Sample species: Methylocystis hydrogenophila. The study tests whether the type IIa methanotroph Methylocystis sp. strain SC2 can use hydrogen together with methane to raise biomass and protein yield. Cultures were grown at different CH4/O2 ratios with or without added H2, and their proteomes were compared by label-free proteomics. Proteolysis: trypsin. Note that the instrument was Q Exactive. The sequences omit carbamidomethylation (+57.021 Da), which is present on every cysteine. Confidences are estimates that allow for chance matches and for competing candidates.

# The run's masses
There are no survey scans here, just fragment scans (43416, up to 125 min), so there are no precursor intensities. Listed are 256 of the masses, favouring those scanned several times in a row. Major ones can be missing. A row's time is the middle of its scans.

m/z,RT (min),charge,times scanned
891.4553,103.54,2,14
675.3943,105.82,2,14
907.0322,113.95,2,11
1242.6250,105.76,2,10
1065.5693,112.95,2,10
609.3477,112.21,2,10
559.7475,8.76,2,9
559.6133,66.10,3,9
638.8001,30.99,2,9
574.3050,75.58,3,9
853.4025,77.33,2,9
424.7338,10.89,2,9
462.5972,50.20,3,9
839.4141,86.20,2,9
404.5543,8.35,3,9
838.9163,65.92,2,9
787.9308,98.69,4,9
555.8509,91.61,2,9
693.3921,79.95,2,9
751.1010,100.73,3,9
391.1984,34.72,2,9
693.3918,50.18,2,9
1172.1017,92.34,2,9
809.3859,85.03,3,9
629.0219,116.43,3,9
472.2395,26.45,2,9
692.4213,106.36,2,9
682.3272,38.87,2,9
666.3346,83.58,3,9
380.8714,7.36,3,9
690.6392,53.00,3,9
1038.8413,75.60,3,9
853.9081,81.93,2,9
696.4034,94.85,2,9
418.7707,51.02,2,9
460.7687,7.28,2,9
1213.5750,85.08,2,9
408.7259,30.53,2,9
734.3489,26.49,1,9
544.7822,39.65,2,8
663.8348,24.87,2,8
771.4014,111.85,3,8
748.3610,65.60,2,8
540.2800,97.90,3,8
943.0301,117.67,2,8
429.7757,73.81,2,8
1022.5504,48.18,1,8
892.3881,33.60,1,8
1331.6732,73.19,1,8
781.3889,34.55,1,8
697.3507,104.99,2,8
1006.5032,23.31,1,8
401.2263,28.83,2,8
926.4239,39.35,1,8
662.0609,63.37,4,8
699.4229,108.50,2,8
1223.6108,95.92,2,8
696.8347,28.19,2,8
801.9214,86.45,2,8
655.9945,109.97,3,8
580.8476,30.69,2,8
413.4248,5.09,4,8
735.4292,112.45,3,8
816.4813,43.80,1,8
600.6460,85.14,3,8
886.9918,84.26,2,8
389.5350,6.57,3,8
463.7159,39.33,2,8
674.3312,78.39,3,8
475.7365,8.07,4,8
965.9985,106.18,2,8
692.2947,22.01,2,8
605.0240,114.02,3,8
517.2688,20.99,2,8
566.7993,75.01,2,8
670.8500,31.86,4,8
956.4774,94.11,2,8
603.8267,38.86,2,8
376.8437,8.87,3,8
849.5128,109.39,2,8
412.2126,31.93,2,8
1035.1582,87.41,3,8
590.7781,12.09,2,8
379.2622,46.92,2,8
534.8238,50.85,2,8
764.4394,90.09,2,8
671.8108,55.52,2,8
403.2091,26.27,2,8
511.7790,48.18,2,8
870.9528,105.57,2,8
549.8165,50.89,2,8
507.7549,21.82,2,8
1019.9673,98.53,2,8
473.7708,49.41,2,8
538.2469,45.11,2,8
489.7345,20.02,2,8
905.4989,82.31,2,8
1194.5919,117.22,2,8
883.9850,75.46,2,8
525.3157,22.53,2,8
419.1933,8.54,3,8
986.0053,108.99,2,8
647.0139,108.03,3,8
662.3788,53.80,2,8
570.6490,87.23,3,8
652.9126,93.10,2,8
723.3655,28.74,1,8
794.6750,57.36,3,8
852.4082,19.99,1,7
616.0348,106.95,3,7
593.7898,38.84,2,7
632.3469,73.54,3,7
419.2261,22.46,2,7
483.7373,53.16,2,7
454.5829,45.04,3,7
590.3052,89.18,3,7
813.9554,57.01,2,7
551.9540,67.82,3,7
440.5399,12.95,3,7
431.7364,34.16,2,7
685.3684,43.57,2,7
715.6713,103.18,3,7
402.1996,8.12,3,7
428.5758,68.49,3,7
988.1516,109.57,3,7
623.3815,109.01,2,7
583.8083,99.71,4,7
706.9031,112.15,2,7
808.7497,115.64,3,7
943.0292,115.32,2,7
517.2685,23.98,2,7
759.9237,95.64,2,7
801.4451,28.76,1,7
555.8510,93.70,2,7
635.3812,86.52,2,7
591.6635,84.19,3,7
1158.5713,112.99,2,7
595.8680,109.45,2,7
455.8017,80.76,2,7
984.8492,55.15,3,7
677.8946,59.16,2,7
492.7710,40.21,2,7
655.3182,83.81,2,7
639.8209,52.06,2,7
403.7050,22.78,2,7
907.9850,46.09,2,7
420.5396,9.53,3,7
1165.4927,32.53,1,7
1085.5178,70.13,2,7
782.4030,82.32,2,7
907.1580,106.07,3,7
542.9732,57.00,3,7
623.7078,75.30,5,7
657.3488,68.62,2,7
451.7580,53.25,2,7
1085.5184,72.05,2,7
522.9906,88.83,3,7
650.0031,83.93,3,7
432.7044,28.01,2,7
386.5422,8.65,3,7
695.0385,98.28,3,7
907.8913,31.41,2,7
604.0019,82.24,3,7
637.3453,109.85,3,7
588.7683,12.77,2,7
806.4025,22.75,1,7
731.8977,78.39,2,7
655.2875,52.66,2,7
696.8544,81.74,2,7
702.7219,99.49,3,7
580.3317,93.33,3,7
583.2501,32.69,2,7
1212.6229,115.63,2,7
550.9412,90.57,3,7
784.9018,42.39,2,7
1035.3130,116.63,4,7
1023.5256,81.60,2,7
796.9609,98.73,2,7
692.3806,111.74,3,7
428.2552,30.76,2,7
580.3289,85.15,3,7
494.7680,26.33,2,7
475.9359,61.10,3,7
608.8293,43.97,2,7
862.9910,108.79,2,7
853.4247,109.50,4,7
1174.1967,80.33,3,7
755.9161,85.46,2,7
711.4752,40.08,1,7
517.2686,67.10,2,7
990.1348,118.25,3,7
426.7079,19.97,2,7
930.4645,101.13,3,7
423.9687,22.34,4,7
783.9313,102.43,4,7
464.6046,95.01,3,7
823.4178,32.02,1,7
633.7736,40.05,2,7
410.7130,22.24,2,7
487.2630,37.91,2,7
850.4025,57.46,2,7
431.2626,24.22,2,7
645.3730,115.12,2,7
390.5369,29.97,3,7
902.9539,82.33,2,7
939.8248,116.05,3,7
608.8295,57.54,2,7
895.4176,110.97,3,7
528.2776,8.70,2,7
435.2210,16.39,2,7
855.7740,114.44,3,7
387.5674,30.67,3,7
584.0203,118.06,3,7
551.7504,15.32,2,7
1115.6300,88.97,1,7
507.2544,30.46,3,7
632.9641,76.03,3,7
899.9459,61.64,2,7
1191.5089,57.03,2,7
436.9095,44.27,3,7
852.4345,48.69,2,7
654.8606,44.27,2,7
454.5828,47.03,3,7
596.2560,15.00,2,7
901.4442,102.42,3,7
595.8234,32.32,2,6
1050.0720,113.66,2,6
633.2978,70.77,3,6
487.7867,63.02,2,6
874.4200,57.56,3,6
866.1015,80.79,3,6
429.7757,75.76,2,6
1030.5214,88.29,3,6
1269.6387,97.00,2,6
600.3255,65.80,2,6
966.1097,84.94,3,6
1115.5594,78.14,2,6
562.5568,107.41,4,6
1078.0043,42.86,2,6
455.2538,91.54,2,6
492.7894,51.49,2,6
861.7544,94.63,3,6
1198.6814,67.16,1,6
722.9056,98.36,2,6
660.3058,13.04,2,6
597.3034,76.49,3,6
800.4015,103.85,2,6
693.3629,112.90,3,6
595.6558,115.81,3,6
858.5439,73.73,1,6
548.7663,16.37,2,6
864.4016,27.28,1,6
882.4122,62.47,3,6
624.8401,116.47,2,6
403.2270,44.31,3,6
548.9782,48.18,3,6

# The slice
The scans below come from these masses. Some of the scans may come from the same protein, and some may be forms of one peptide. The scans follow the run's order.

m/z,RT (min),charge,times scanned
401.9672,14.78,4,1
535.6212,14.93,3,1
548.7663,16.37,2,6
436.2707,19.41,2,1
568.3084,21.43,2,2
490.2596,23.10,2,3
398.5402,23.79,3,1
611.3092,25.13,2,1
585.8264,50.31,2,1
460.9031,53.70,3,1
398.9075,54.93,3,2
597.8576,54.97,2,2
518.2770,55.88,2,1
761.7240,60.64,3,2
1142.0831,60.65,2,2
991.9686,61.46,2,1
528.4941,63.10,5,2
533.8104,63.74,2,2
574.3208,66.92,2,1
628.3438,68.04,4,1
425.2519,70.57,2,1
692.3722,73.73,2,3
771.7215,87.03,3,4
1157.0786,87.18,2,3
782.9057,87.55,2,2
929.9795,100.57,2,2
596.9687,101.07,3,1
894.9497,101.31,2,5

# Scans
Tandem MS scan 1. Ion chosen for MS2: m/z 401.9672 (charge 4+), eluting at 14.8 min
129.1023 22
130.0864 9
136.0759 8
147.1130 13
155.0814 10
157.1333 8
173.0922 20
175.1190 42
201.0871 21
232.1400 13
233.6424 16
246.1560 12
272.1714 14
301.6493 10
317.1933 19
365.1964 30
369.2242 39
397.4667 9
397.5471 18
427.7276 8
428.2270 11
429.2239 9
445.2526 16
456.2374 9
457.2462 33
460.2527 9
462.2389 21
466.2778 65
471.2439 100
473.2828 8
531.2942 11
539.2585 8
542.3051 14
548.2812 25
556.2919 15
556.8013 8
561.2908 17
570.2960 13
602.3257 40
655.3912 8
Ions assigned: {"y1": 175.1190, "y2": 272.1714, "y3": 369.2242, "y4": 466.2778, "y4^2": 233.6424, "b7^2": 427.7276, "b8^2": 471.2439, "b10^2": 570.2960, "b8-H2O^2": 462.2389, "b10-H2O^2": 561.2908, "parent-H2O^4": 397.4667}
Peptide call: RPVREESSPTPPPR [90%]
Protein: ATP-dependent zinc metalloprotease FtsH (ftsH, A0A3G8M756, Methylocystis rosea)

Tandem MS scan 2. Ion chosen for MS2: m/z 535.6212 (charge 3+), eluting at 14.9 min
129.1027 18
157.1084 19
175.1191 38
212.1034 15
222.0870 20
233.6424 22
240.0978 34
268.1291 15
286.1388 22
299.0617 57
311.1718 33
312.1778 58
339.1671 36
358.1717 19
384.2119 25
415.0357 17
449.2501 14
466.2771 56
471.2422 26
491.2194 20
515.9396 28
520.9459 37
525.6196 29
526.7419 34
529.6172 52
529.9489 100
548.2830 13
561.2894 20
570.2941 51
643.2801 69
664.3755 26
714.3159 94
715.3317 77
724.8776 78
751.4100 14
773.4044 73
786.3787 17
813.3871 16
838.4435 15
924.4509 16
Same neutral mass as scan 1, in a different charge state and at about the same time. Recurring here: scan 1's b8^2, b10^2, y1, y4 and y4^2.
Ions assigned: {"y1": 175.1191, "y4": 466.2771, "y4^2": 233.6424, "y6": 664.3755, "y7": 751.4100, "y8": 838.4435, "y13^2": 724.8776, "b6^2": 384.2119, "b8^2": 471.2422, "b10^2": 570.2941, "y1-H2O": 157.1084, "y4-NH3": 449.2501, "b8-NH3": 924.4509, "b10-H2O^2": 561.2894, "parent-H2O^3": 529.6172, "parent-NH3^3": 529.9489, "int SPT-H2O": 268.1291, "int SPT": 286.1388}
Peptide call: RPVREESSPTPPPR [90%]
Protein: ATP-dependent zinc metalloprotease FtsH (ftsH, A0A3G8M756, Methylocystis rosea)

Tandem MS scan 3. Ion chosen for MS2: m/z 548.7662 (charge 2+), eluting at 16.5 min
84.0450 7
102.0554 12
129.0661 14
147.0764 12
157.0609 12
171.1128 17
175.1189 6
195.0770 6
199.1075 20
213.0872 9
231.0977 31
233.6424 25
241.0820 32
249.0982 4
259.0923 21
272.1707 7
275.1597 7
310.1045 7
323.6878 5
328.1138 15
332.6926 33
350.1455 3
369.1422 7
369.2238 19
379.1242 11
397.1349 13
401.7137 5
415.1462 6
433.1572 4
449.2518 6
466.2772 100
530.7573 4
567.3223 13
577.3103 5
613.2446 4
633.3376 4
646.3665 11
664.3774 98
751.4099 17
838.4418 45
Relative to scan 1, the neutral mass is about 508.32 Da lighter. Recurring here: that scan's y1, y2, y3 and y4.
Ions assigned: {"y1": 175.1189, "y2": 272.1707, "y3": 369.2238, "y4": 466.2772, "y5": 567.3223, "y6": 664.3774, "y6^2": 332.6926, "y7": 751.4099, "y8": 838.4418, "b2": 259.0923, "b4": 433.1572, "y4-NH3": 449.2518, "y5-H2O^2": 275.1597, "y6-H2O": 646.3665, "y6-H2O^2": 323.6878, "b2-H2O": 241.0820, "b3-H2O": 328.1138, "b4-H2O": 415.1462, "b6-H2O": 613.2446, "a1": 102.0554, "a2": 231.0977, "int PT-CO": 171.1128, "int PT": 199.1075, "imm E-H2O": 84.0450}
Peptide call: EESSPTPPPR [99%]
Protein: ATP-dependent zinc metalloprotease FtsH (ftsH, A0A3G8M756, Methylocystis rosea)

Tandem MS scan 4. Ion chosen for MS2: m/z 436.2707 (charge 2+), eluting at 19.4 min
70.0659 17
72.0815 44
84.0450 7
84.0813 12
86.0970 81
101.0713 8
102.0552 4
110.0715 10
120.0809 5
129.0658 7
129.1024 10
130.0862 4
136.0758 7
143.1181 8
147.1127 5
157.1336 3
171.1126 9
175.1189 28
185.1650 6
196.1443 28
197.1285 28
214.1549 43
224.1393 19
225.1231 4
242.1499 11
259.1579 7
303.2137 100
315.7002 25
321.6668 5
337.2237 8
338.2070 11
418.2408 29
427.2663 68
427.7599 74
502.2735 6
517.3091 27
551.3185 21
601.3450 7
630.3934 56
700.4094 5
Ions assigned: {"y1": 175.1189, "y2": 303.2137, "y3": 418.2408, "y4": 517.3091, "y4^2": 259.1579, "y5": 630.3934, "y5^2": 315.7002, "b2": 242.1499, "b2-H2O": 224.1393, "b2-NH3": 225.1231, "b3-H2O": 337.2237, "b3-NH3": 338.2070, "b5-H2O": 551.3185, "a1": 101.0713, "a2": 214.1549, "parent-H2O^2": 427.2663, "parent-NH3^2": 427.7599, "imm V": 72.0815, "imm Q-NH3": 84.0450, "imm K-NH3": 84.0813, "imm L/I": 86.0970}
Peptide call: QILVDKR [99%]
Protein: ATP-dependent zinc metalloprotease FtsH (ftsH, A0A3G8M756, Methylocystis rosea)

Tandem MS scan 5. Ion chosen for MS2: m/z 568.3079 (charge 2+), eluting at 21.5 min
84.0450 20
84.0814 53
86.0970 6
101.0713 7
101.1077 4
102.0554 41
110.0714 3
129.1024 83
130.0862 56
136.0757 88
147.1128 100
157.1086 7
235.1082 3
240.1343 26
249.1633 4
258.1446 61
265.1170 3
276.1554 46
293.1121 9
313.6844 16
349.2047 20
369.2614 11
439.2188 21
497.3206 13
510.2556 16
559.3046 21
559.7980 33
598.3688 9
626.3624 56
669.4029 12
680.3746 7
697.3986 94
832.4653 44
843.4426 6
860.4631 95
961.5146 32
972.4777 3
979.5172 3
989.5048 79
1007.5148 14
Ions assigned: {"y1": 147.1128, "y2": 276.1554, "y3": 439.2188, "y4": 510.2556, "y8": 979.5172, "b3": 369.2614, "b4": 497.3206, "b4^2": 249.1633, "b5": 626.3624, "b5^2": 313.6844, "b6": 697.3986, "b6^2": 349.2047, "b7": 860.4631, "b8": 989.5048, "y1-H2O": 129.1024, "y1-NH3": 130.0862, "y2-H2O": 258.1446, "b6-NH3": 680.3746, "b7-NH3": 843.4426, "b8-NH3": 972.4777, "a5": 598.3688, "a6": 669.4029, "a7": 832.4653, "a8": 961.5146, "parent-H2O^2": 559.3046, "parent-NH3^2": 559.7980, "int AY": 235.1082, "int YE-CO": 265.1170, "int YE": 293.1121, "imm E-H2O": 84.0450, "imm K-NH3": 84.0814, "imm L/I": 86.0970, "imm Q": 101.0713, "imm K": 101.1077, "imm E": 102.0554, "imm Y": 136.0757}
Peptide call: RLVQEAYEK [99%]
Protein: ATP-dependent zinc metalloprotease FtsH (ftsH, A0A3G8M756, Methylocystis rosea)

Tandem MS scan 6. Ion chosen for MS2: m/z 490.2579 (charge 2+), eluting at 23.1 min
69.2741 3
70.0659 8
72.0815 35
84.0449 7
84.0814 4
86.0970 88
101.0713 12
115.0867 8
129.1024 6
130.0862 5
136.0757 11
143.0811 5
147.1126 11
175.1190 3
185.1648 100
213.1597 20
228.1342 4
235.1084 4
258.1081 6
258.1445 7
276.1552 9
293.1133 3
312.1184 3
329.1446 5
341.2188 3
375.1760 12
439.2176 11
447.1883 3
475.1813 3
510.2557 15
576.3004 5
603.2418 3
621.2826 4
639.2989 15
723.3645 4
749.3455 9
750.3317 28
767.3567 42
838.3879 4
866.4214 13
Compared with scan 5, the neutral mass is about 156.10 Da lighter. The peaks in common include that scan's y1, y2, y3 and y4. Shifted by that mass: that scan's b3 to 213.1597 (b2 here), b4 to 341.2188 (b3 here).
Ions assigned: {"y1": 147.1126, "y2": 276.1552, "y3": 439.2176, "y4": 510.2557, "y5": 639.2989, "y6": 767.3567, "y7": 866.4214, "b2": 213.1597, "b3": 341.2188, "y1-H2O": 129.1024, "y1-NH3": 130.0862, "y2-H2O": 258.1445, "y5-H2O": 621.2826, "y6-H2O": 749.3455, "y6-NH3": 750.3317, "y6-H2O^2": 375.1760, "a2": 185.1648, "int VQ": 228.1342, "int AY": 235.1084, "int QE": 258.1081, "int YE": 293.1133, "int QEA": 329.1446, "imm V": 72.0815, "imm E-H2O": 84.0449, "imm K-NH3": 84.0814, "imm L/I": 86.0970, "imm Q": 101.0713, "imm Y": 136.0757}
Peptide call: LVQEAYEK [99%]
Protein: ATP-dependent zinc metalloprotease FtsH (ftsH, A0A3G8M756, Methylocystis rosea)

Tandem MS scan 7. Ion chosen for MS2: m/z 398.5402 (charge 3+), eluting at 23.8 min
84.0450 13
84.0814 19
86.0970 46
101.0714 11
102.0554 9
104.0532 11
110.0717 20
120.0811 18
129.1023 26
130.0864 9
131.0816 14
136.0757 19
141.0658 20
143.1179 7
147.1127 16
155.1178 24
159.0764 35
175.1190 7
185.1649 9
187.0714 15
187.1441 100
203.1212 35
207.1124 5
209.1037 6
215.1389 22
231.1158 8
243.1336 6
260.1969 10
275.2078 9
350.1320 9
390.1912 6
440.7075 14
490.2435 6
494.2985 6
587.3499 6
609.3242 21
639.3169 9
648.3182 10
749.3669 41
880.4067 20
Ions assigned: {"y1": 147.1127, "y2": 275.2078, "y5": 648.3182, "y6": 749.3669, "y7": 880.4067, "y7^2": 440.7075, "y8^2": 490.2435, "b2": 215.1389, "y1-H2O": 129.1023, "y1-NH3": 130.0864, "a2": 187.1441, "int VM-CO": 203.1212, "int VM": 231.1158, "imm E-H2O": 84.0450, "imm K-NH3": 84.0814, "imm L/I": 86.0970, "imm E": 102.0554, "imm M": 104.0532}
Peptide call: TLVMTDEEKK [99%]
Protein: ATP-dependent zinc metalloprotease FtsH (ftsH, A0A3G8M756, Methylocystis rosea)

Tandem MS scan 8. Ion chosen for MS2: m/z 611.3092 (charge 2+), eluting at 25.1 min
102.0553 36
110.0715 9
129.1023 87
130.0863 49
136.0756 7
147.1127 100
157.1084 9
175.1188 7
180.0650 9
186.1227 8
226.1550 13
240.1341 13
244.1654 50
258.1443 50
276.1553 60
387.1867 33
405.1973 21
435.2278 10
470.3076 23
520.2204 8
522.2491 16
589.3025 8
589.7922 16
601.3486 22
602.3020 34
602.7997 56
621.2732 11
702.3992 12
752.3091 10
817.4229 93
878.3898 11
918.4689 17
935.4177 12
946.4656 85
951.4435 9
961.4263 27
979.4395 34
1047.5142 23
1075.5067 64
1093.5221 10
Ions assigned: {"y1": 147.1127, "y2": 276.1553, "y3": 405.1973, "y4": 520.2204, "y5": 621.2732, "y6": 752.3091, "b4": 470.3076, "b5": 601.3486, "b6": 702.3992, "b7": 817.4229, "b8": 946.4656, "b9": 1075.5067, "y1-H2O": 129.1023, "y1-NH3": 130.0863, "y2-H2O": 258.1443, "y3-H2O": 387.1867, "a8": 918.4689, "a9": 1047.5142, "parent-H2O^2": 602.3020, "parent-NH3^2": 602.7997, "imm E": 102.0553}
Peptide call: RTLVMTDEEK [99%]
Protein: ATP-dependent zinc metalloprotease FtsH (ftsH, A0A3G8M756, Methylocystis rosea)

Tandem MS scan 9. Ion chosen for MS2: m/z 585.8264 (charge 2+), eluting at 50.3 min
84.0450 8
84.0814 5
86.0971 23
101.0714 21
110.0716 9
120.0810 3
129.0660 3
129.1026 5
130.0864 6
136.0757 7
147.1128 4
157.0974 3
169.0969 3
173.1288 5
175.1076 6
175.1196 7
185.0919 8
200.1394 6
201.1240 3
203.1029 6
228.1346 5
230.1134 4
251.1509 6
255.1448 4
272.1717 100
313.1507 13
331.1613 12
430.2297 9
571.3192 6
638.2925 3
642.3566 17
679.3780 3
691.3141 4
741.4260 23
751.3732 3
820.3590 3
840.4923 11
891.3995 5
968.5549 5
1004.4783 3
Ions assigned: nothing assigned
Peptide call: no reliable match

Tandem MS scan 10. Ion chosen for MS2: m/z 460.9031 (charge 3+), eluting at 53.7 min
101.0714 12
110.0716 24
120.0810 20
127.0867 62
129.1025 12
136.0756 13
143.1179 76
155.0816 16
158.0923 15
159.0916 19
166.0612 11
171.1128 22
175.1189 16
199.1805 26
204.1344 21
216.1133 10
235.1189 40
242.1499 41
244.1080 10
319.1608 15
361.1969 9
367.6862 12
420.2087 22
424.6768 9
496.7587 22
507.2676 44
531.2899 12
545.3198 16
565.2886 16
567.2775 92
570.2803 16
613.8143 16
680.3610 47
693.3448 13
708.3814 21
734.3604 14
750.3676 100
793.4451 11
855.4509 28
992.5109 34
Ions assigned: {"y1": 175.1189, "y2": 361.1969, "y4": 545.3198, "y5": 708.3814, "y6": 855.4509, "y7": 992.5109, "y7^2": 496.7587, "y8^2": 565.2886, "y9^2": 613.8143, "b2": 155.0816, "y1-NH3": 158.0923, "a2": 127.0867, "imm H": 110.0716, "imm F": 120.0810, "imm Y": 136.0756, "imm W": 159.0916}
Peptide call: GPPHHFYALWR [99%]
Protein: hydroxymethylpyrimidine kinase (thiD, A0A3G8M2Q9, Methylocystis rosea)
Probably co-isolated: GALIFTDGK [z=2] - y2 204.1344, b3 242.1499, y3 319.1608, y4 420.2087, y5 567.2775, y6 680.3610, y7 793.4451

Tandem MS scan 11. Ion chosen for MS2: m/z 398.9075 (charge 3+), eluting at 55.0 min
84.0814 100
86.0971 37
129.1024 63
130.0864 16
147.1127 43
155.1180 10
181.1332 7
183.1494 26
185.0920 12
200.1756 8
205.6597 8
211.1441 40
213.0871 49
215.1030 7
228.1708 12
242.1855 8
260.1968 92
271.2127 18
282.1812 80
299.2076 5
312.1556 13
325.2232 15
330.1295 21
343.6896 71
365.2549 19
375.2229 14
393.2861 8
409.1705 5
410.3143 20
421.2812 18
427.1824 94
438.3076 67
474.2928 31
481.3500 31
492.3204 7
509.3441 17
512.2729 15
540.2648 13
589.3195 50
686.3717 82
Ions assigned: {"y1": 147.1127, "y2": 260.1968, "y3": 375.2229, "y4": 474.2928, "y5": 589.3195, "y6": 686.3717, "y6^2": 343.6896, "b2": 228.1708, "b3": 325.2232, "b4": 438.3076, "b5": 509.3441, "y1-H2O": 129.1024, "y1-NH3": 130.0864, "y2-H2O": 242.1855, "b2-NH3": 211.1441, "b4-NH3": 421.2812, "b5-NH3": 492.3204, "a2": 200.1756, "a4": 410.3143, "a5": 481.3500, "int PD-CO": 185.0920, "int PD": 213.0871, "int DV": 215.1030, "int PLA": 282.1812, "int PDV": 312.1556, "int DVD": 330.1295, "int PDVD": 427.1824, "int PDVDL": 540.2648, "imm K-NH3": 84.0814, "imm L/I": 86.0971}
Peptide call: KVPLAPDVDLK [99%]
Protein: ATP-dependent zinc metalloprotease FtsH (ftsH, A0A3G8M756, Methylocystis rosea)

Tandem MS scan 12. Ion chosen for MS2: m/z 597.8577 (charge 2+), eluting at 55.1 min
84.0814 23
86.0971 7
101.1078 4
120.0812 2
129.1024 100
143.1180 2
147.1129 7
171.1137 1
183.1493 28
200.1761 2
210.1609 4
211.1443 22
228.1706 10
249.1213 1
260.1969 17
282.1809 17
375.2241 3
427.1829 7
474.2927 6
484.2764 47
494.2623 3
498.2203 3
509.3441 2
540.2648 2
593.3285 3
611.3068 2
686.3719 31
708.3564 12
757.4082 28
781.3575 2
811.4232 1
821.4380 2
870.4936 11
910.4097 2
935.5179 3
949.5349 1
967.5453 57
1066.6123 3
Same neutral mass as scan 11, at another charge and at about the same time. Recurring here: that scan's b2, b5, y1, y2, y3, y4 and y6.
Ions assigned: {"y1": 147.1129, "y2": 260.1969, "y3": 375.2241, "y4": 474.2927, "y6": 686.3719, "y7": 757.4082, "y8": 870.4936, "y9": 967.5453, "y9^2": 484.2764, "y10": 1066.6123, "b2": 228.1706, "b5": 509.3441, "b9": 935.5179, "y1-H2O": 129.1024, "y9-H2O": 949.5349, "b2-H2O": 210.1609, "b2-NH3": 211.1443, "a1": 101.1078, "a2": 200.1761, "int PLA": 282.1809, "int PDVD": 427.1829, "int PLAPD": 494.2623, "int PDVDL": 540.2648, "int PLAPDV": 593.3285, "imm K-NH3": 84.0814, "imm L/I": 86.0971}
Peptide call: KVPLAPDVDLK [99%]
Protein: ATP-dependent zinc metalloprotease FtsH (ftsH, A0A3G8M756, Methylocystis rosea)

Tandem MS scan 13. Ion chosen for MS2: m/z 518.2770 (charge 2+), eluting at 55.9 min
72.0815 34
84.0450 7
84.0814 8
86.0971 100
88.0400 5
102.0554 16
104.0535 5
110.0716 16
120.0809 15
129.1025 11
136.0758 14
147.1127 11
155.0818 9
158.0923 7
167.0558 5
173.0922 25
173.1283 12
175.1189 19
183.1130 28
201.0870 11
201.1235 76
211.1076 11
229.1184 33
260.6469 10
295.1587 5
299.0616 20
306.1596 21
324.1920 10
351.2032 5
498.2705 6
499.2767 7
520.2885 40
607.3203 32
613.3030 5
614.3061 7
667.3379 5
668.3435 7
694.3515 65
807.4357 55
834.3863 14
Ions assigned: {"y1": 175.1189, "y4": 520.2885, "y4^2": 260.6469, "y5": 607.3203, "y6": 694.3515, "y7": 807.4357, "b2": 229.1184, "y1-NH3": 158.0923, "y5-H2O^2": 295.1587, "b2-H2O": 211.1076, "b3-H2O": 324.1920, "a1": 102.0554, "a2": 201.1235, "imm V": 72.0815, "imm E-H2O": 84.0450, "imm L/I": 86.0971, "imm F": 120.0809}
Peptide call: EVLSSPFTR [99%]
Protein: HlyC/CorC family transporter (F7D13_08400, A0ABX6EHK3, Methylocystis rosea)

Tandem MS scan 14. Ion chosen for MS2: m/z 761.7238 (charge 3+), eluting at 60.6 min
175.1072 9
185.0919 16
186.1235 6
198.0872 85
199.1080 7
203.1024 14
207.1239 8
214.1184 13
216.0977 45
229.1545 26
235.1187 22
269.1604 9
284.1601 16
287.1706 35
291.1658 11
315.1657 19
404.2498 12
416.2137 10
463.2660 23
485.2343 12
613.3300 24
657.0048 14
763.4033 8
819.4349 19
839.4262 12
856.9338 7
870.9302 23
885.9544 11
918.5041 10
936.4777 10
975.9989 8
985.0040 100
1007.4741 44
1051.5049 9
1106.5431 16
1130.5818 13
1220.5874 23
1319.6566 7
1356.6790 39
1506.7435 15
Ions assigned: {"y2": 229.1545, "y4": 463.2660, "y8": 819.4349, "y9": 918.5041, "y11": 1130.5818, "y13": 1356.6790, "y17^2": 885.9544, "y18^2": 936.4777, "y19^2": 985.0040, "b3": 216.0977, "b4": 315.1657, "y19-H2O^2": 975.9989, "b3-H2O": 198.0872, "a4": 287.1706, "int TT-CO": 175.1072, "int TT-H2O": 185.0919, "int PT": 199.1080, "int TT": 203.1024, "int PH-CO": 207.1239, "int VGG": 214.1184, "int PH": 235.1187, "int PTTGQ": 485.2343, "int PTTGQK": 613.3300}
Peptide call: GSAVPTTGQKPEPDVGGLEPHPI [90%]
Protein: ATP-dependent zinc metalloprotease FtsH (ftsH, A0A3G8M756, Methylocystis rosea)

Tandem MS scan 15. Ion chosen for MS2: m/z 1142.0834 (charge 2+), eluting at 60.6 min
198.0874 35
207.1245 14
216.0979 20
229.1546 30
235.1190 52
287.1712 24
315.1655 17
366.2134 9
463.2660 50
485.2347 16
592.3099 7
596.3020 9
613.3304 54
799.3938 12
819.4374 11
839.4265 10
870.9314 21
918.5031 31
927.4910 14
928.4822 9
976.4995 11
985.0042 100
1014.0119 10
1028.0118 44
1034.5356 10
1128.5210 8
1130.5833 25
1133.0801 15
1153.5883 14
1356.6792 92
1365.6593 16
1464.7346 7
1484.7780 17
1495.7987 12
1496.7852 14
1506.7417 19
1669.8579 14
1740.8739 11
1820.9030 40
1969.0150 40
The same neutral mass as scan 14, at another charge and at about the same time. The peaks in common include that scan's b4, y2, y4, y8, y9, y11, y13 and y19^2.
Ions assigned: {"y2": 229.1546, "y3": 366.2134, "y4": 463.2660, "y5": 592.3099, "y8": 819.4374, "y9": 918.5031, "y11": 1130.5833, "y13": 1356.6792, "y14": 1484.7780, "y16": 1669.8579, "y19": 1969.0150, "y19^2": 985.0042, "y20^2": 1034.5356, "b3": 216.0979, "b4": 315.1655, "b9": 799.3938, "b10": 927.4910, "b12": 1153.5883, "b14": 1365.6593, "b15": 1464.7346, "b19": 1820.9030, "b21^2": 1028.0118, "y19-NH3^2": 976.4995, "b3-H2O": 198.0874, "b7-H2O": 596.3020, "a4": 287.1712, "parent-H2O^2": 1133.0801, "int PH-CO": 207.1245, "int PH": 235.1190, "int PTTGQ": 485.2347, "int PTTGQK": 613.3304}
Peptide call: GSAVPTTGQKPEPDVGGLEPHPI [99%]
Protein: ATP-dependent zinc metalloprotease FtsH (ftsH, A0A3G8M756, Methylocystis rosea)

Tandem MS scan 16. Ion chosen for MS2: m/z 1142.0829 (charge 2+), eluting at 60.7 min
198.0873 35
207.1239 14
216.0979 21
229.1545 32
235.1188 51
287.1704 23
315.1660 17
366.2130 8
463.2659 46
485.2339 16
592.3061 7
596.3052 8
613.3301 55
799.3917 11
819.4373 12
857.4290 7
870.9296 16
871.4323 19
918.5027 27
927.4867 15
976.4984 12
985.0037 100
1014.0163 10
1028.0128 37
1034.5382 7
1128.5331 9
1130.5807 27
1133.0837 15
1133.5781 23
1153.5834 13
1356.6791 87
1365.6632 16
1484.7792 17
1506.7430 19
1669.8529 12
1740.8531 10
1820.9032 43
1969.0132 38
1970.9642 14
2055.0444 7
The same precursor as scan 15 and at about the same time. Shared peaks include scan 15's y9, y11, y13, y14, y16, y19, y19^2 and y20^2.
Ions assigned: {"y2": 229.1545, "y3": 366.2130, "y4": 463.2659, "y5": 592.3061, "y8": 819.4373, "y9": 918.5027, "y11": 1130.5807, "y13": 1356.6791, "y14": 1484.7792, "y16": 1669.8529, "y19": 1969.0132, "y19^2": 985.0037, "y20^2": 1034.5382, "b3": 216.0979, "b4": 315.1660, "b9": 799.3917, "b10": 927.4867, "b12": 1153.5834, "b14": 1365.6632, "b19": 1820.9032, "b21^2": 1028.0128, "y19-NH3^2": 976.4984, "b3-H2O": 198.0873, "b7-H2O": 596.3052, "a4": 287.1704, "parent-H2O^2": 1133.0837, "parent-NH3^2": 1133.5781, "int PH-CO": 207.1239, "int PH": 235.1188, "int PTTGQ": 485.2339, "int PTTGQK": 613.3301}
Peptide call: GSAVPTTGQKPEPDVGGLEPHPI [99%]
Protein: ATP-dependent zinc metalloprotease FtsH (ftsH, A0A3G8M756, Methylocystis rosea)

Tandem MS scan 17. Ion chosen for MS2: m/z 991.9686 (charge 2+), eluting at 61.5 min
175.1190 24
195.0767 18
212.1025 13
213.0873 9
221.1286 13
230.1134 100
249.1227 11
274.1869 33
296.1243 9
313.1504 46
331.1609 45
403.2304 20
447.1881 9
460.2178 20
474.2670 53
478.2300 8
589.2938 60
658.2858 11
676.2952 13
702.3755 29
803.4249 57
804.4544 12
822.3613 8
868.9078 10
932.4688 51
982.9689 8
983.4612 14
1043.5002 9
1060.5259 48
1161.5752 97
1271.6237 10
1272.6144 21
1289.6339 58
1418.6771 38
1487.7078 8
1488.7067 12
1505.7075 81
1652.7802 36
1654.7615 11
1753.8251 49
Ions assigned: {"y1": 175.1190, "y2": 274.1869, "y3": 403.2304, "y4": 474.2670, "y5": 589.2938, "y6": 702.3755, "y7": 803.4249, "y8": 932.4688, "y9": 1060.5259, "y10": 1161.5752, "y11": 1289.6339, "y12": 1418.6771, "y13": 1505.7075, "y14": 1652.7802, "y15": 1753.8251, "b2": 230.1134, "b3": 331.1609, "b4": 478.2300, "b7": 822.3613, "y9-NH3": 1043.5002, "y11-H2O": 1271.6237, "y11-NH3": 1272.6144, "y13-H2O": 1487.7078, "y15-NH3^2": 868.9078, "b2-H2O": 212.1025, "b2-NH3": 213.0873, "b3-H2O": 313.1504, "b4-H2O": 460.2178, "b6-H2O": 676.2952, "parent-H2O^2": 982.9689, "parent-NH3^2": 983.4612, "int TF-CO": 221.1286, "int TF": 249.1227, "y13-H2O+i": 1488.7067}
Peptide call: TQTFSEQTQETIDAEVR [99%]
Protein: ATP-dependent zinc metalloprotease FtsH (ftsH, A0A3G8M756, Methylocystis rosea)

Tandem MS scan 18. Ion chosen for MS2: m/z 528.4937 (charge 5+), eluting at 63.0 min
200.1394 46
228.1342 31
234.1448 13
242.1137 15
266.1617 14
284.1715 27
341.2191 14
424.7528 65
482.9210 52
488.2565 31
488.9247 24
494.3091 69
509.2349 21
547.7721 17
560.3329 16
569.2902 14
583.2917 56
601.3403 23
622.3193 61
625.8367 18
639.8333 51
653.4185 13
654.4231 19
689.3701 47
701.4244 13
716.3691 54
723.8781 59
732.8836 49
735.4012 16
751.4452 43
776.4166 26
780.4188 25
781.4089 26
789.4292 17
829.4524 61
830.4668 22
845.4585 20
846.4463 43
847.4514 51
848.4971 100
Ions assigned: {"y2": 284.1715, "y4": 494.3091, "y7": 751.4452, "y8": 848.4971, "y8^2": 424.7528, "b10^2": 547.7721, "b11^2": 583.2917, "b12^2": 639.8333, "b13^2": 689.3701, "b14^2": 732.8836, "b14^3": 488.9247, "b15^2": 789.4292, "b16^2": 846.4463, "y2-H2O": 266.1617, "b14-H2O^2": 723.8781, "b15-H2O^2": 780.4188, "int LN-CO": 200.1394, "int LN": 228.1342, "int PGS": 242.1137}
Peptide call: KLTAYHEGGHALVSLNVPGSIPIHK [90%]
Protein: ATP-dependent zinc metalloprotease FtsH (ftsH, A0A3G8M756, Methylocystis rosea)

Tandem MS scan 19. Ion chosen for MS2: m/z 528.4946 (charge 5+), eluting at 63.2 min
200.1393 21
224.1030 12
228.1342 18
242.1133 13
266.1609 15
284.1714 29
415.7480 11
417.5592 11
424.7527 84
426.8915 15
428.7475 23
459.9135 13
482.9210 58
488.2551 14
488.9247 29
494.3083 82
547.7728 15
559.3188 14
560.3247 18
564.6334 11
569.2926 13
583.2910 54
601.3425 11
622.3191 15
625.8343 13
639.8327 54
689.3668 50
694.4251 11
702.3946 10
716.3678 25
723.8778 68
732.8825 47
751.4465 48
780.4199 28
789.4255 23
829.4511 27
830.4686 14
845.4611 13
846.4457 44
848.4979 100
The same precursor as scan 18 and at about the same time. The peaks in common include scan 18's b14^3, b15^2, b16^2, y2, y4, y7, y8 and y8^2.
Ions assigned: {"y2": 284.1714, "y4": 494.3083, "y6": 694.4251, "y7": 751.4465, "y8": 848.4979, "y8^2": 424.7527, "b10^2": 547.7728, "b11^2": 583.2910, "b12^2": 639.8327, "b12^3": 426.8915, "b13^2": 689.3668, "b13^3": 459.9135, "b14^2": 732.8825, "b14^3": 488.9247, "b15^2": 789.4255, "b16^2": 846.4457, "b16^3": 564.6334, "y2-H2O": 266.1609, "y8-H2O^2": 415.7480, "b5-H2O": 559.3188, "b14-H2O^2": 723.8778, "b15-H2O^2": 780.4199, "int LN-CO": 200.1393, "int PGS-H2O": 224.1030, "int LN": 228.1342, "int PGS": 242.1133}
Peptide call: KLTAYHEGGHALVSLNVPGSIPIHK [99%]
Protein: ATP-dependent zinc metalloprotease FtsH (ftsH, A0A3G8M756, Methylocystis rosea)

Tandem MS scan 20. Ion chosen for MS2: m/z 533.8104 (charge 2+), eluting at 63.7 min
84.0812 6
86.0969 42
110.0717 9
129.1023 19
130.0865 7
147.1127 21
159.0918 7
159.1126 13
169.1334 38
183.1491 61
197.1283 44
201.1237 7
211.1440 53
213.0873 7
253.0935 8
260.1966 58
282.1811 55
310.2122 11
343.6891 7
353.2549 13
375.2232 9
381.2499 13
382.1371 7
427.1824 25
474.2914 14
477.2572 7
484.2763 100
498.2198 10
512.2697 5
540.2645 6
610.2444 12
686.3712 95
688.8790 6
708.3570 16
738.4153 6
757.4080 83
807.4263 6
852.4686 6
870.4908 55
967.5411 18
Relative to scan 11, the neutral mass is about 128.09 Da lighter. The peaks in common include scan 11's y1, y2, y3, y4, y6 and y6^2. Shifted by that mass: scan 11's b3 to 197.1283 (b2 here), b4 to 310.2122 (b3 here), b5 to 381.2499 (b4 here).
Ions assigned: {"y1": 147.1127, "y2": 260.1966, "y3": 375.2232, "y4": 474.2914, "y6": 686.3712, "y6^2": 343.6891, "y7": 757.4080, "y8": 870.4908, "y9": 967.5411, "y9^2": 484.2763, "b2": 197.1283, "b3": 310.2122, "b4": 381.2499, "b8": 807.4263, "y1-H2O": 129.1023, "y1-NH3": 130.0865, "a2": 169.1334, "a4": 353.2549, "int PL-CO": 183.1491, "int PL": 211.1440, "int PD": 213.0873, "int PLA": 282.1811, "int PDVD": 427.1824, "int PDVDL": 540.2645, "imm K-NH3": 84.0812, "imm L/I": 86.0969}
Peptide call: VPLAPDVDLK [99%]
Protein: ATP-dependent zinc metalloprotease FtsH (ftsH, A0A3G8M756, Methylocystis rosea)

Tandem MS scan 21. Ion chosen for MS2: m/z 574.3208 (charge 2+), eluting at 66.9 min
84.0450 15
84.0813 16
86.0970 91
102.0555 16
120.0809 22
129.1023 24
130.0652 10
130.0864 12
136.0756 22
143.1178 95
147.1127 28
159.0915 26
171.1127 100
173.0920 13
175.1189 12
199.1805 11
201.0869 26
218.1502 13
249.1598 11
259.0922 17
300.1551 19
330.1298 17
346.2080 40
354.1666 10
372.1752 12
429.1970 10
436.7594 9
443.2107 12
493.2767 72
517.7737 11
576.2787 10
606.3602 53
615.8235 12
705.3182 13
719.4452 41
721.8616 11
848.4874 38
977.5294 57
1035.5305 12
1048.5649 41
Ions assigned: {"y1": 147.1127, "y2": 218.1502, "y4": 346.2080, "y5": 493.2767, "y6": 606.3602, "y7": 719.4452, "y8": 848.4874, "y9": 977.5294, "y10": 1048.5649, "b2": 171.1127, "b3": 300.1551, "b4": 429.1970, "y1-H2O": 129.1023, "y1-NH3": 130.0864, "a2": 143.1178, "int AE-CO": 173.0920, "int AE": 201.0869, "int EE": 259.0922, "int AEE": 330.1298, "int EEL-H2O": 354.1666, "int EEL": 372.1752, "int AEEL": 443.2107, "imm E-H2O": 84.0450, "imm K-NH3": 84.0813, "imm L/I": 86.0970, "imm E": 102.0555, "imm F": 120.0809}
Peptide call: VAEELIFGAAK [99%]
Protein: ATP-dependent zinc metalloprotease FtsH (ftsH, A0A3G8M756, Methylocystis rosea)

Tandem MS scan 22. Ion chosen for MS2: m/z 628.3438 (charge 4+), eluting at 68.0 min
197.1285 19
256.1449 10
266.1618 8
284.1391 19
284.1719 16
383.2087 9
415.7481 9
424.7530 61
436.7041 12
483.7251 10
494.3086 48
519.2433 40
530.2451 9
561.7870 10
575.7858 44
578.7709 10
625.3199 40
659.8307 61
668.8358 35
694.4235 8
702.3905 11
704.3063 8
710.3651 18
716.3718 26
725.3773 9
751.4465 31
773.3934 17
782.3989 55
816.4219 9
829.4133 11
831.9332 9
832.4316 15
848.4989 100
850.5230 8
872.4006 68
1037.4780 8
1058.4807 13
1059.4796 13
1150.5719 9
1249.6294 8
Compared with scan 18, the neutral mass is about 128.09 Da lighter. Shared peaks include scan 18's y2, y4, y7, y8 and y8^2. Moved by the same mass, divided by the ion's charge: that scan's b10^2 to 483.7251 (b9^2 here), b11^2 to 519.2433 (b10^2 here), b12^2 to 575.7858 (b11^2 here), b13^2 to 625.3199 (b12^2 here), b14^2 to 668.8358 (b13^2 here).
Ions assigned: {"y2": 284.1719, "y4": 494.3086, "y6": 694.4235, "y7": 751.4465, "y8": 848.4989, "y8^2": 424.7530, "b9^2": 483.7251, "b10": 1037.4780, "b10^2": 519.2433, "b11": 1150.5719, "b11^2": 575.7858, "b12": 1249.6294, "b12^2": 625.3199, "b13^2": 668.8358, "b14^2": 725.3773, "b15^2": 782.3989, "b16^2": 831.9332, "y2-H2O": 266.1618, "y8-H2O^2": 415.7481, "b2-H2O": 197.1285, "b13-H2O^2": 659.8307, "b14-H2O^2": 716.3718, "b15-H2O^2": 773.3934, "b16^2+i": 832.4316}
Peptide call: LTAYHEGGHALVSLNVPGSIPIHK [99%]
Protein: ATP-dependent zinc metalloprotease FtsH (ftsH, A0A3G8M756, Methylocystis rosea)

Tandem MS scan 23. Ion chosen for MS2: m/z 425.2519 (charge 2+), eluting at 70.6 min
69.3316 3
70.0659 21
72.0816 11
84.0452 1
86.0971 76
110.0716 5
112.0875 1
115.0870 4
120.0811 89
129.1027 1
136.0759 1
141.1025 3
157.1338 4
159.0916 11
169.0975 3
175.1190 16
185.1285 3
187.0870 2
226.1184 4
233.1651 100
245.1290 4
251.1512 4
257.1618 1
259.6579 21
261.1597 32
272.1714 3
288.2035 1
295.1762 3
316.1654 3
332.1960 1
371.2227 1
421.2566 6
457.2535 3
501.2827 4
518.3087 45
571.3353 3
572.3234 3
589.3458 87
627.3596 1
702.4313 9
Ions assigned: {"y1": 175.1190, "y3": 421.2566, "y4": 518.3087, "y4^2": 259.6579, "y5": 589.3458, "y5^2": 295.1762, "y6": 702.4313, "b2": 261.1597, "b3": 332.1960, "y2-NH3": 257.1618, "y4-NH3": 501.2827, "y5-NH3": 572.3234, "a2": 233.1651, "int AP-CO": 141.1025, "int IA-CO": 157.1338, "int AP": 169.0975, "int IA": 185.1285, "int PF": 245.1290, "int APF": 316.1654, "imm P": 70.0659, "imm V": 72.0816, "imm L/I": 86.0971, "imm R-NH3": 112.0875, "imm F": 120.0811}
Peptide call: FIAPFVR [99%]
Protein: HlyC/CorC family transporter (F7D13_08400, A0ABX6EHK3, Methylocystis rosea)

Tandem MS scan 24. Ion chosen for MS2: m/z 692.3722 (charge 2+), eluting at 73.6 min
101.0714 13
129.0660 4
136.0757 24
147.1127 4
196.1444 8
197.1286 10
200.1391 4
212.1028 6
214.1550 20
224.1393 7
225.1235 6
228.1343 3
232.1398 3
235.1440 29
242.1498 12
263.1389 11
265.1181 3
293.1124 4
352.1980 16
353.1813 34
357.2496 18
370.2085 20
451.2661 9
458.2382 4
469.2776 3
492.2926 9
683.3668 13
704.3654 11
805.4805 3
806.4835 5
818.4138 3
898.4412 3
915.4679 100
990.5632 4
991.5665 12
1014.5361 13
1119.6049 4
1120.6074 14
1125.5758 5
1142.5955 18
Ions assigned: {"y2": 232.1398, "y4": 492.2926, "y6": 704.3654, "y7": 818.4138, "y8": 915.4679, "y8^2": 458.2382, "y9": 1014.5361, "y10": 1142.5955, "b2": 242.1498, "b3": 370.2085, "b4": 469.2776, "y8-NH3": 898.4412, "y10-NH3": 1125.5758, "b2-H2O": 224.1393, "b2-NH3": 225.1235, "b3-H2O": 352.1980, "b3-NH3": 353.1813, "b4-H2O": 451.2661, "a1": 101.0714, "a2": 214.1550, "parent-H2O^2": 683.3668, "int VP": 197.1286, "int QV-CO": 200.1391, "int PN": 212.1028, "int QV": 228.1343}
Peptide call: QIQVPNPDFIGR [99%]
Protein: ATP-dependent zinc metalloprotease FtsH (ftsH, A0A3G8M756, Methylocystis rosea)
Probably co-isolated: VYEGQTSFLPLK [z=2] - y1 147.1127, b2 263.1389, y3 357.2496, y7 805.4805, y9 990.5632, y10 1119.6049

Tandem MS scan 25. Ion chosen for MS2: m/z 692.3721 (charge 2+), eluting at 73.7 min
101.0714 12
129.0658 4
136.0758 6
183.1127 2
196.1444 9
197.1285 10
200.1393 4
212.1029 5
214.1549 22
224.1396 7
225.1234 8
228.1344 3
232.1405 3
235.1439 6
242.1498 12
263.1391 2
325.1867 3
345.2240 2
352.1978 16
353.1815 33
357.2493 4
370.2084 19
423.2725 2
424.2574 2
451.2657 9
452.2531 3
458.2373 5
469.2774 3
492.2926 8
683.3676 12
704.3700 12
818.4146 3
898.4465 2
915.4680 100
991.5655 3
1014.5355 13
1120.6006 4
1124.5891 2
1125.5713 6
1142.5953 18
Same precursor as scan 24 and at about the same time. Shared peaks include that scan's y2, y4, y6, y7, y8, y8^2, y9 and y10.
Ions assigned: {"y2": 232.1405, "y3": 345.2240, "y4": 492.2926, "y6": 704.3700, "y7": 818.4146, "y8": 915.4680, "y8^2": 458.2373, "y9": 1014.5355, "y10": 1142.5953, "b2": 242.1498, "b3": 370.2084, "b4": 469.2774, "y8-NH3": 898.4465, "y10-H2O": 1124.5891, "y10-NH3": 1125.5713, "b2-H2O": 224.1396, "b2-NH3": 225.1234, "b3-H2O": 352.1978, "b3-NH3": 353.1815, "b4-H2O": 451.2657, "b4-NH3": 452.2531, "a1": 101.0714, "a2": 214.1549, "parent-H2O^2": 683.3676, "int VP": 197.1285, "int QV-CO": 200.1393, "int PN": 212.1029, "int QV": 228.1344, "int QVP": 325.1867}
Peptide call: QIQVPNPDFIGR [99%]
Protein: ATP-dependent zinc metalloprotease FtsH (ftsH, A0A3G8M756, Methylocystis rosea)

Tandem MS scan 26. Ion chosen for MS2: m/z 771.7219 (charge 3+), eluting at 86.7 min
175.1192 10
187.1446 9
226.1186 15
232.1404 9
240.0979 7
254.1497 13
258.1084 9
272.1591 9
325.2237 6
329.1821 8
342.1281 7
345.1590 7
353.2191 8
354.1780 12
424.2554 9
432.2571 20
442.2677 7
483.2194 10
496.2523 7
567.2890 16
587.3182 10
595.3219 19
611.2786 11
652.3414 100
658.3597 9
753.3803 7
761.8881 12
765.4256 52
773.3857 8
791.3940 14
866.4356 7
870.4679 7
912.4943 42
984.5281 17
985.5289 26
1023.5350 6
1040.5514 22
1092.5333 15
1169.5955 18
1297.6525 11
Ions assigned: {"y1": 175.1192, "y2": 232.1404, "y4": 432.2571, "y5": 595.3219, "y6": 652.3414, "y7": 765.4256, "y8": 912.4943, "y9": 1040.5514, "y10": 1169.5955, "y11": 1297.6525, "y13^2": 761.8881, "b3": 272.1591, "b5": 442.2677, "b8": 791.3940, "y9-NH3": 1023.5350, "y13-NH3^2": 753.3803, "b3-H2O": 254.1497, "b4-H2O": 353.2191, "b5-H2O": 424.2554, "b6-H2O": 587.3182, "b7-H2O": 658.3597, "b8-H2O": 773.3857, "int PQ": 226.1186, "int QE-H2O": 240.0979, "int QE": 258.1084, "int GTVA": 329.1821, "int PQQ": 354.1780, "int PQQE": 483.2194, "int PQQEQ": 611.2786}
Peptide call: LGTVAYADPQQEQFLGYSLGR [99%]
Protein: ATP-dependent zinc metalloprotease FtsH (ftsH, A0A3G8M756, Methylocystis rosea)

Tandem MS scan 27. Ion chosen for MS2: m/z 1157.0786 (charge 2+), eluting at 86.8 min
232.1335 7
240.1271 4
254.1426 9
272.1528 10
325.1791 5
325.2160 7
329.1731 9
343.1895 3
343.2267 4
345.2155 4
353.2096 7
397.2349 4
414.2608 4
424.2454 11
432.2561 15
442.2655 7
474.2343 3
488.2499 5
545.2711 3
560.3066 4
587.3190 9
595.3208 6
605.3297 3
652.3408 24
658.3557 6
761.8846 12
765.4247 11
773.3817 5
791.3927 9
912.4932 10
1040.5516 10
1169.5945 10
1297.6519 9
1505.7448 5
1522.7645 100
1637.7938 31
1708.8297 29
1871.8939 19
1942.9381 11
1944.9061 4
Same neutral mass as scan 26, in a different charge state and at about the same time. The peaks in common include scan 26's y5, y6, y7, y8, y9, y10, y11 and y13^2.
Ions assigned: {"y4": 432.2561, "y5": 595.3208, "y6": 652.3408, "y7": 765.4247, "y8": 912.4932, "y9": 1040.5516, "y10": 1169.5945, "y11": 1297.6519, "y13": 1522.7645, "y13^2": 761.8846, "y14": 1637.7938, "y15": 1708.8297, "y16": 1871.8939, "y17": 1942.9381, "b5": 442.2655, "b6": 605.3297, "b8": 791.3927, "y13-NH3": 1505.7448, "b6-H2O": 587.3190, "b7-H2O": 658.3557, "b8-H2O": 773.3817}
Peptide call: LGTVAYADPQQEQFLGYSLGR [99%]
Protein: ATP-dependent zinc metalloprotease FtsH (ftsH, A0A3G8M756, Methylocystis rosea)

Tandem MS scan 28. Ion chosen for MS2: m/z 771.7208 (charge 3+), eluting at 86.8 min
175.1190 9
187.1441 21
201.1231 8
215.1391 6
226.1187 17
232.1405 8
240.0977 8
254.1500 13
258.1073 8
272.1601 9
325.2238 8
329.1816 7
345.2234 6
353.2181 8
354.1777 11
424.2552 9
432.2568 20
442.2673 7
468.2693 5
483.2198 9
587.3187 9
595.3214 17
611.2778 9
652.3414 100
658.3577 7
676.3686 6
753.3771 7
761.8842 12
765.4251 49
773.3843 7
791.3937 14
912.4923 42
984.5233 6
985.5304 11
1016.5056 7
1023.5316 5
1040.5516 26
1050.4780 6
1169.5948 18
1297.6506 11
The same neutral mass as scan 27, in a different charge state and at about the same time. The peaks in common include scan 27's y5, y6, y7, y8, y9, y10, y11 and y13^2.
Ions assigned: {"y1": 175.1190, "y2": 232.1405, "y3": 345.2234, "y4": 432.2568, "y5": 595.3214, "y6": 652.3414, "y7": 765.4251, "y8": 912.4923, "y9": 1040.5516, "y10": 1169.5948, "y11": 1297.6506, "y13^2": 761.8842, "b3": 272.1601, "b5": 442.2673, "b7": 676.3686, "b8": 791.3937, "b10": 1016.5056, "y9-NH3": 1023.5316, "y13-NH3^2": 753.3771, "b3-H2O": 254.1500, "b4-H2O": 353.2181, "b5-H2O": 424.2552, "b6-H2O": 587.3187, "b7-H2O": 658.3577, "b8-H2O": 773.3843, "int TV": 201.1231, "int PQ": 226.1187, "int QE-H2O": 240.0977, "int QE": 258.1073, "int GTVA": 329.1816, "int PQQ": 354.1777, "int PQQE": 483.2198, "int PQQEQ": 611.2778}
Peptide call: LGTVAYADPQQEQFLGYSLGR [99%]
Protein: ATP-dependent zinc metalloprotease FtsH (ftsH, A0A3G8M756, Methylocystis rosea)

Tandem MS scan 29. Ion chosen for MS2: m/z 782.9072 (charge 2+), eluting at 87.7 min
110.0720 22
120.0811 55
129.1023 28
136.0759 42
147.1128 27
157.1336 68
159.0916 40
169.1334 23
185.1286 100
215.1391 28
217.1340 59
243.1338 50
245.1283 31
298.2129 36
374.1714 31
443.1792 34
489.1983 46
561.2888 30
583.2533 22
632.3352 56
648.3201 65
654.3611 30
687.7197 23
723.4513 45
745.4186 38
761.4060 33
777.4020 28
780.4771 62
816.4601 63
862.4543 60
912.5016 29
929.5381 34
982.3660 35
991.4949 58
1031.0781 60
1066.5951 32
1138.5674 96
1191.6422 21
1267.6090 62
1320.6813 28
Ions assigned: {"y1": 147.1128, "y5": 561.2888, "y6": 648.3201, "y7": 761.4060, "y8": 862.4543, "y9": 991.4949, "y10": 1138.5674, "y11": 1267.6090, "b2": 185.1286, "b3": 298.2129, "y1-H2O": 129.1023, "a2": 157.1336, "imm F": 120.0811}
Peptide call: ALLEFETLSGDEIK [99%]
Protein: ATP-dependent zinc metalloprotease FtsH (ftsH, A0A3G8M756, Methylocystis rosea)

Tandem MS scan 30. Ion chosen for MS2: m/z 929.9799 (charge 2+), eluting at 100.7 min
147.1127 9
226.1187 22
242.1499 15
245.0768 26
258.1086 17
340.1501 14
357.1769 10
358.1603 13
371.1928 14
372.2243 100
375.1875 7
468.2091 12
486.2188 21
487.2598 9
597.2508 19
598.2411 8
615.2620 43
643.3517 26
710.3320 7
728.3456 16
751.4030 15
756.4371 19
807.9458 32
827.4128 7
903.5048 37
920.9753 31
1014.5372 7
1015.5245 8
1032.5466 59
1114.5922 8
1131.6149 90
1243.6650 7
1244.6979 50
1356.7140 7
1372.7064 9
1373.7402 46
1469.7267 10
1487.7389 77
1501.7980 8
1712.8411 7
Ions assigned: {"y1": 147.1127, "y3": 372.2243, "y5": 643.3517, "y6": 756.4371, "y7": 903.5048, "y8": 1032.5466, "y9": 1131.6149, "y10": 1244.6979, "y11": 1373.7402, "y12": 1501.7980, "y12^2": 751.4030, "y13^2": 807.9458, "b2": 245.0768, "b3": 358.1603, "b4": 486.2188, "b5": 615.2620, "b6": 728.3456, "b7": 827.4128, "b11": 1372.7064, "b12": 1487.7389, "b14": 1712.8411, "y8-H2O": 1014.5372, "y8-NH3": 1015.5245, "y9-NH3": 1114.5922, "y11-NH3": 1356.7140, "b3-H2O": 340.1501, "b4-H2O": 468.2091, "b5-H2O": 597.2508, "b5-NH3": 598.2411, "b6-H2O": 710.3320, "b12-H2O": 1469.7267, "parent-H2O^2": 920.9753, "int PQ": 226.1187, "int LQ": 242.1499, "int QE": 258.1086, "int DLQ": 357.1769, "int LQE": 371.1928}
Peptide call: EDLQEIVEFLRDPQK [99%]
Protein: ATP-dependent zinc metalloprotease FtsH (ftsH, A0A3G8M756, Methylocystis rosea)

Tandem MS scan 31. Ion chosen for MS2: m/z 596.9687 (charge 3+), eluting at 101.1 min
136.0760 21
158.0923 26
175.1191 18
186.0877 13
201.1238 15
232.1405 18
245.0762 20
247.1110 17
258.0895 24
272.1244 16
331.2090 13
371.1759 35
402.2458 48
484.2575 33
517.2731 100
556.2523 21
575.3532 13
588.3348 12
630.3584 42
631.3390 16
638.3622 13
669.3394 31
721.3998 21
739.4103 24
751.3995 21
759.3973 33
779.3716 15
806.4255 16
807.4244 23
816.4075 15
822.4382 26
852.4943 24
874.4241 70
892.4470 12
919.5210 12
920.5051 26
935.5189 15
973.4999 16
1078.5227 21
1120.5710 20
Ions assigned: {"y1": 175.1191, "y2": 232.1405, "y3": 331.2090, "y4": 402.2458, "y5": 517.2731, "y6": 630.3584, "y7": 759.3973, "y8": 874.4241, "y9": 973.4999, "y10": 1120.5710, "b2": 186.0877, "b5": 556.2523, "b6": 669.3394, "b7": 816.4075, "a2": 158.0923, "int DE": 245.0762, "int PC": 258.0895, "int PCI": 371.1759, "int PCII": 484.2575}
Peptide call: NAPCIIFVDEIDAVGR [99%]
Protein: ATP-dependent zinc metalloprotease FtsH (ftsH, A0A3G8M756, Methylocystis rosea)

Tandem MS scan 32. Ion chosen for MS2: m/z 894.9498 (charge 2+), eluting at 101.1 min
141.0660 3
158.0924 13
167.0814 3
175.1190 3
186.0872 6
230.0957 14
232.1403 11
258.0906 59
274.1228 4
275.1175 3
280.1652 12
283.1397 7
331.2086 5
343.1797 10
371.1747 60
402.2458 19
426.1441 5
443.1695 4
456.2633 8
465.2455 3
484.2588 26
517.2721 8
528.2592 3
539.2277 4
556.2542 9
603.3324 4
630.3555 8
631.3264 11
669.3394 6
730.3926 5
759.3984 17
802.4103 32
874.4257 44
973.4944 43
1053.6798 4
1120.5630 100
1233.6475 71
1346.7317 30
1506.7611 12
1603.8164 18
Same neutral mass as scan 31, in a different charge state and at about the same time. The peaks in common include that scan's y3, y4, y5, y6, y7, y8, y9 and y10.
Ions assigned: {"y1": 175.1190, "y2": 232.1403, "y3": 331.2086, "y4": 402.2458, "y5": 517.2721, "y6": 630.3555, "y7": 759.3984, "y8": 874.4257, "y9": 973.4944, "y10": 1120.5630, "y11": 1233.6475, "y12": 1346.7317, "y13": 1506.7611, "y14": 1603.8164, "y14^2": 802.4103, "b2": 186.0872, "b3": 283.1397, "b4": 443.1695, "b5": 556.2542, "b6": 669.3394, "b4-NH3": 426.1441, "b5-NH3": 539.2277, "a2": 158.0924, "a5": 528.2592, "int PC-CO": 230.0957, "int PC": 258.0906, "int CI": 274.1228, "int PCI": 371.1747, "int PCII": 484.2588, "int PCIIF": 631.3264, "int PCIIFV": 730.3926}
Peptide call: NAPCIIFVDEIDAVGR [99%]
Protein: ATP-dependent zinc metalloprotease FtsH (ftsH, A0A3G8M756, Methylocystis rosea)

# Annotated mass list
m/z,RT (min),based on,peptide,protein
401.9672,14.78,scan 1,RPVREESSPTPPPR,ftsH
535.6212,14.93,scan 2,RPVREESSPTPPPR,ftsH
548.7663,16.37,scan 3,EESSPTPPPR,ftsH
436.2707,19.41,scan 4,QILVDKR,ftsH
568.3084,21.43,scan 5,RLVQEAYEK,ftsH
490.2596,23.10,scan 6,LVQEAYEK,ftsH
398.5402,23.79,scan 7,TLVMTDEEKK,ftsH
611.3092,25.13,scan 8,RTLVMTDEEK,ftsH
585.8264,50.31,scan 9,no label,-
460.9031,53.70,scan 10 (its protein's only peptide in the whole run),GPPHHFYALWR,thiD (rests on one peptide)
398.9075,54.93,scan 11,KVPLAPDVDLK,ftsH
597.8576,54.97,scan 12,KVPLAPDVDLK,ftsH
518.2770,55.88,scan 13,EVLSSPFTR,HlyC/CorC family transporter (A0ABX6EHK3)
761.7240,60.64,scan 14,GSAVPTTGQKPEPDVGGLEPHPI,ftsH
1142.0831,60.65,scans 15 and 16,GSAVPTTGQKPEPDVGGLEPHPI,ftsH
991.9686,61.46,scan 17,TQTFSEQTQETIDAEVR,ftsH
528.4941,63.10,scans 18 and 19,KLTAYHEGGHALVSLNVPGSIPIHK,ftsH
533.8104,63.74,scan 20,VPLAPDVDLK,ftsH
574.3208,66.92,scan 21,VAEELIFGAAK,ftsH
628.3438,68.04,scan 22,LTAYHEGGHALVSLNVPGSIPIHK,ftsH
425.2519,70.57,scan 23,FIAPFVR,HlyC/CorC family transporter (A0ABX6EHK3)
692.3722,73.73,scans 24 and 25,QIQVPNPDFIGR,ftsH
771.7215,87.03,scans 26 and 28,LGTVAYADPQQEQFLGYSLGR,ftsH
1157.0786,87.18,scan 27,LGTVAYADPQQEQFLGYSLGR,ftsH
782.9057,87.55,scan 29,ALLEFETLSGDEIK,ftsH
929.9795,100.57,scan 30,EDLQEIVEFLRDPQK,ftsH
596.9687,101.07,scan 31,NAPCIIFVDEIDAVGR,ftsH
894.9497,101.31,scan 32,NAPCIIFVDEIDAVGR,ftsH

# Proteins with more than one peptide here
- Scans 1, 2, 3, 4, 5, 6, 7, 8, 11, 12, 14, 15, 16, 17, 18, 19, 20, 21, 22, 24, 25, 26, 27, 28, 29, 30, 31 and 32: 19 peptides of ATP-dependent zinc metalloprotease FtsH (ftsH, A0A3G8M756, Methylocystis rosea). These scans cover residues 166-180, 247-262, 320-331, 341-351, 403-437, 478-488, 517-563, 566-572, 581-594 and 601-637 of its 637 residues.
- Scans 13 and 23: 2 peptides of HlyC/CorC family transporter (F7D13_08400, A0ABX6EHK3, Methylocystis rosea). These scans cover residues 138-144 and 238-246 of its 431 residues.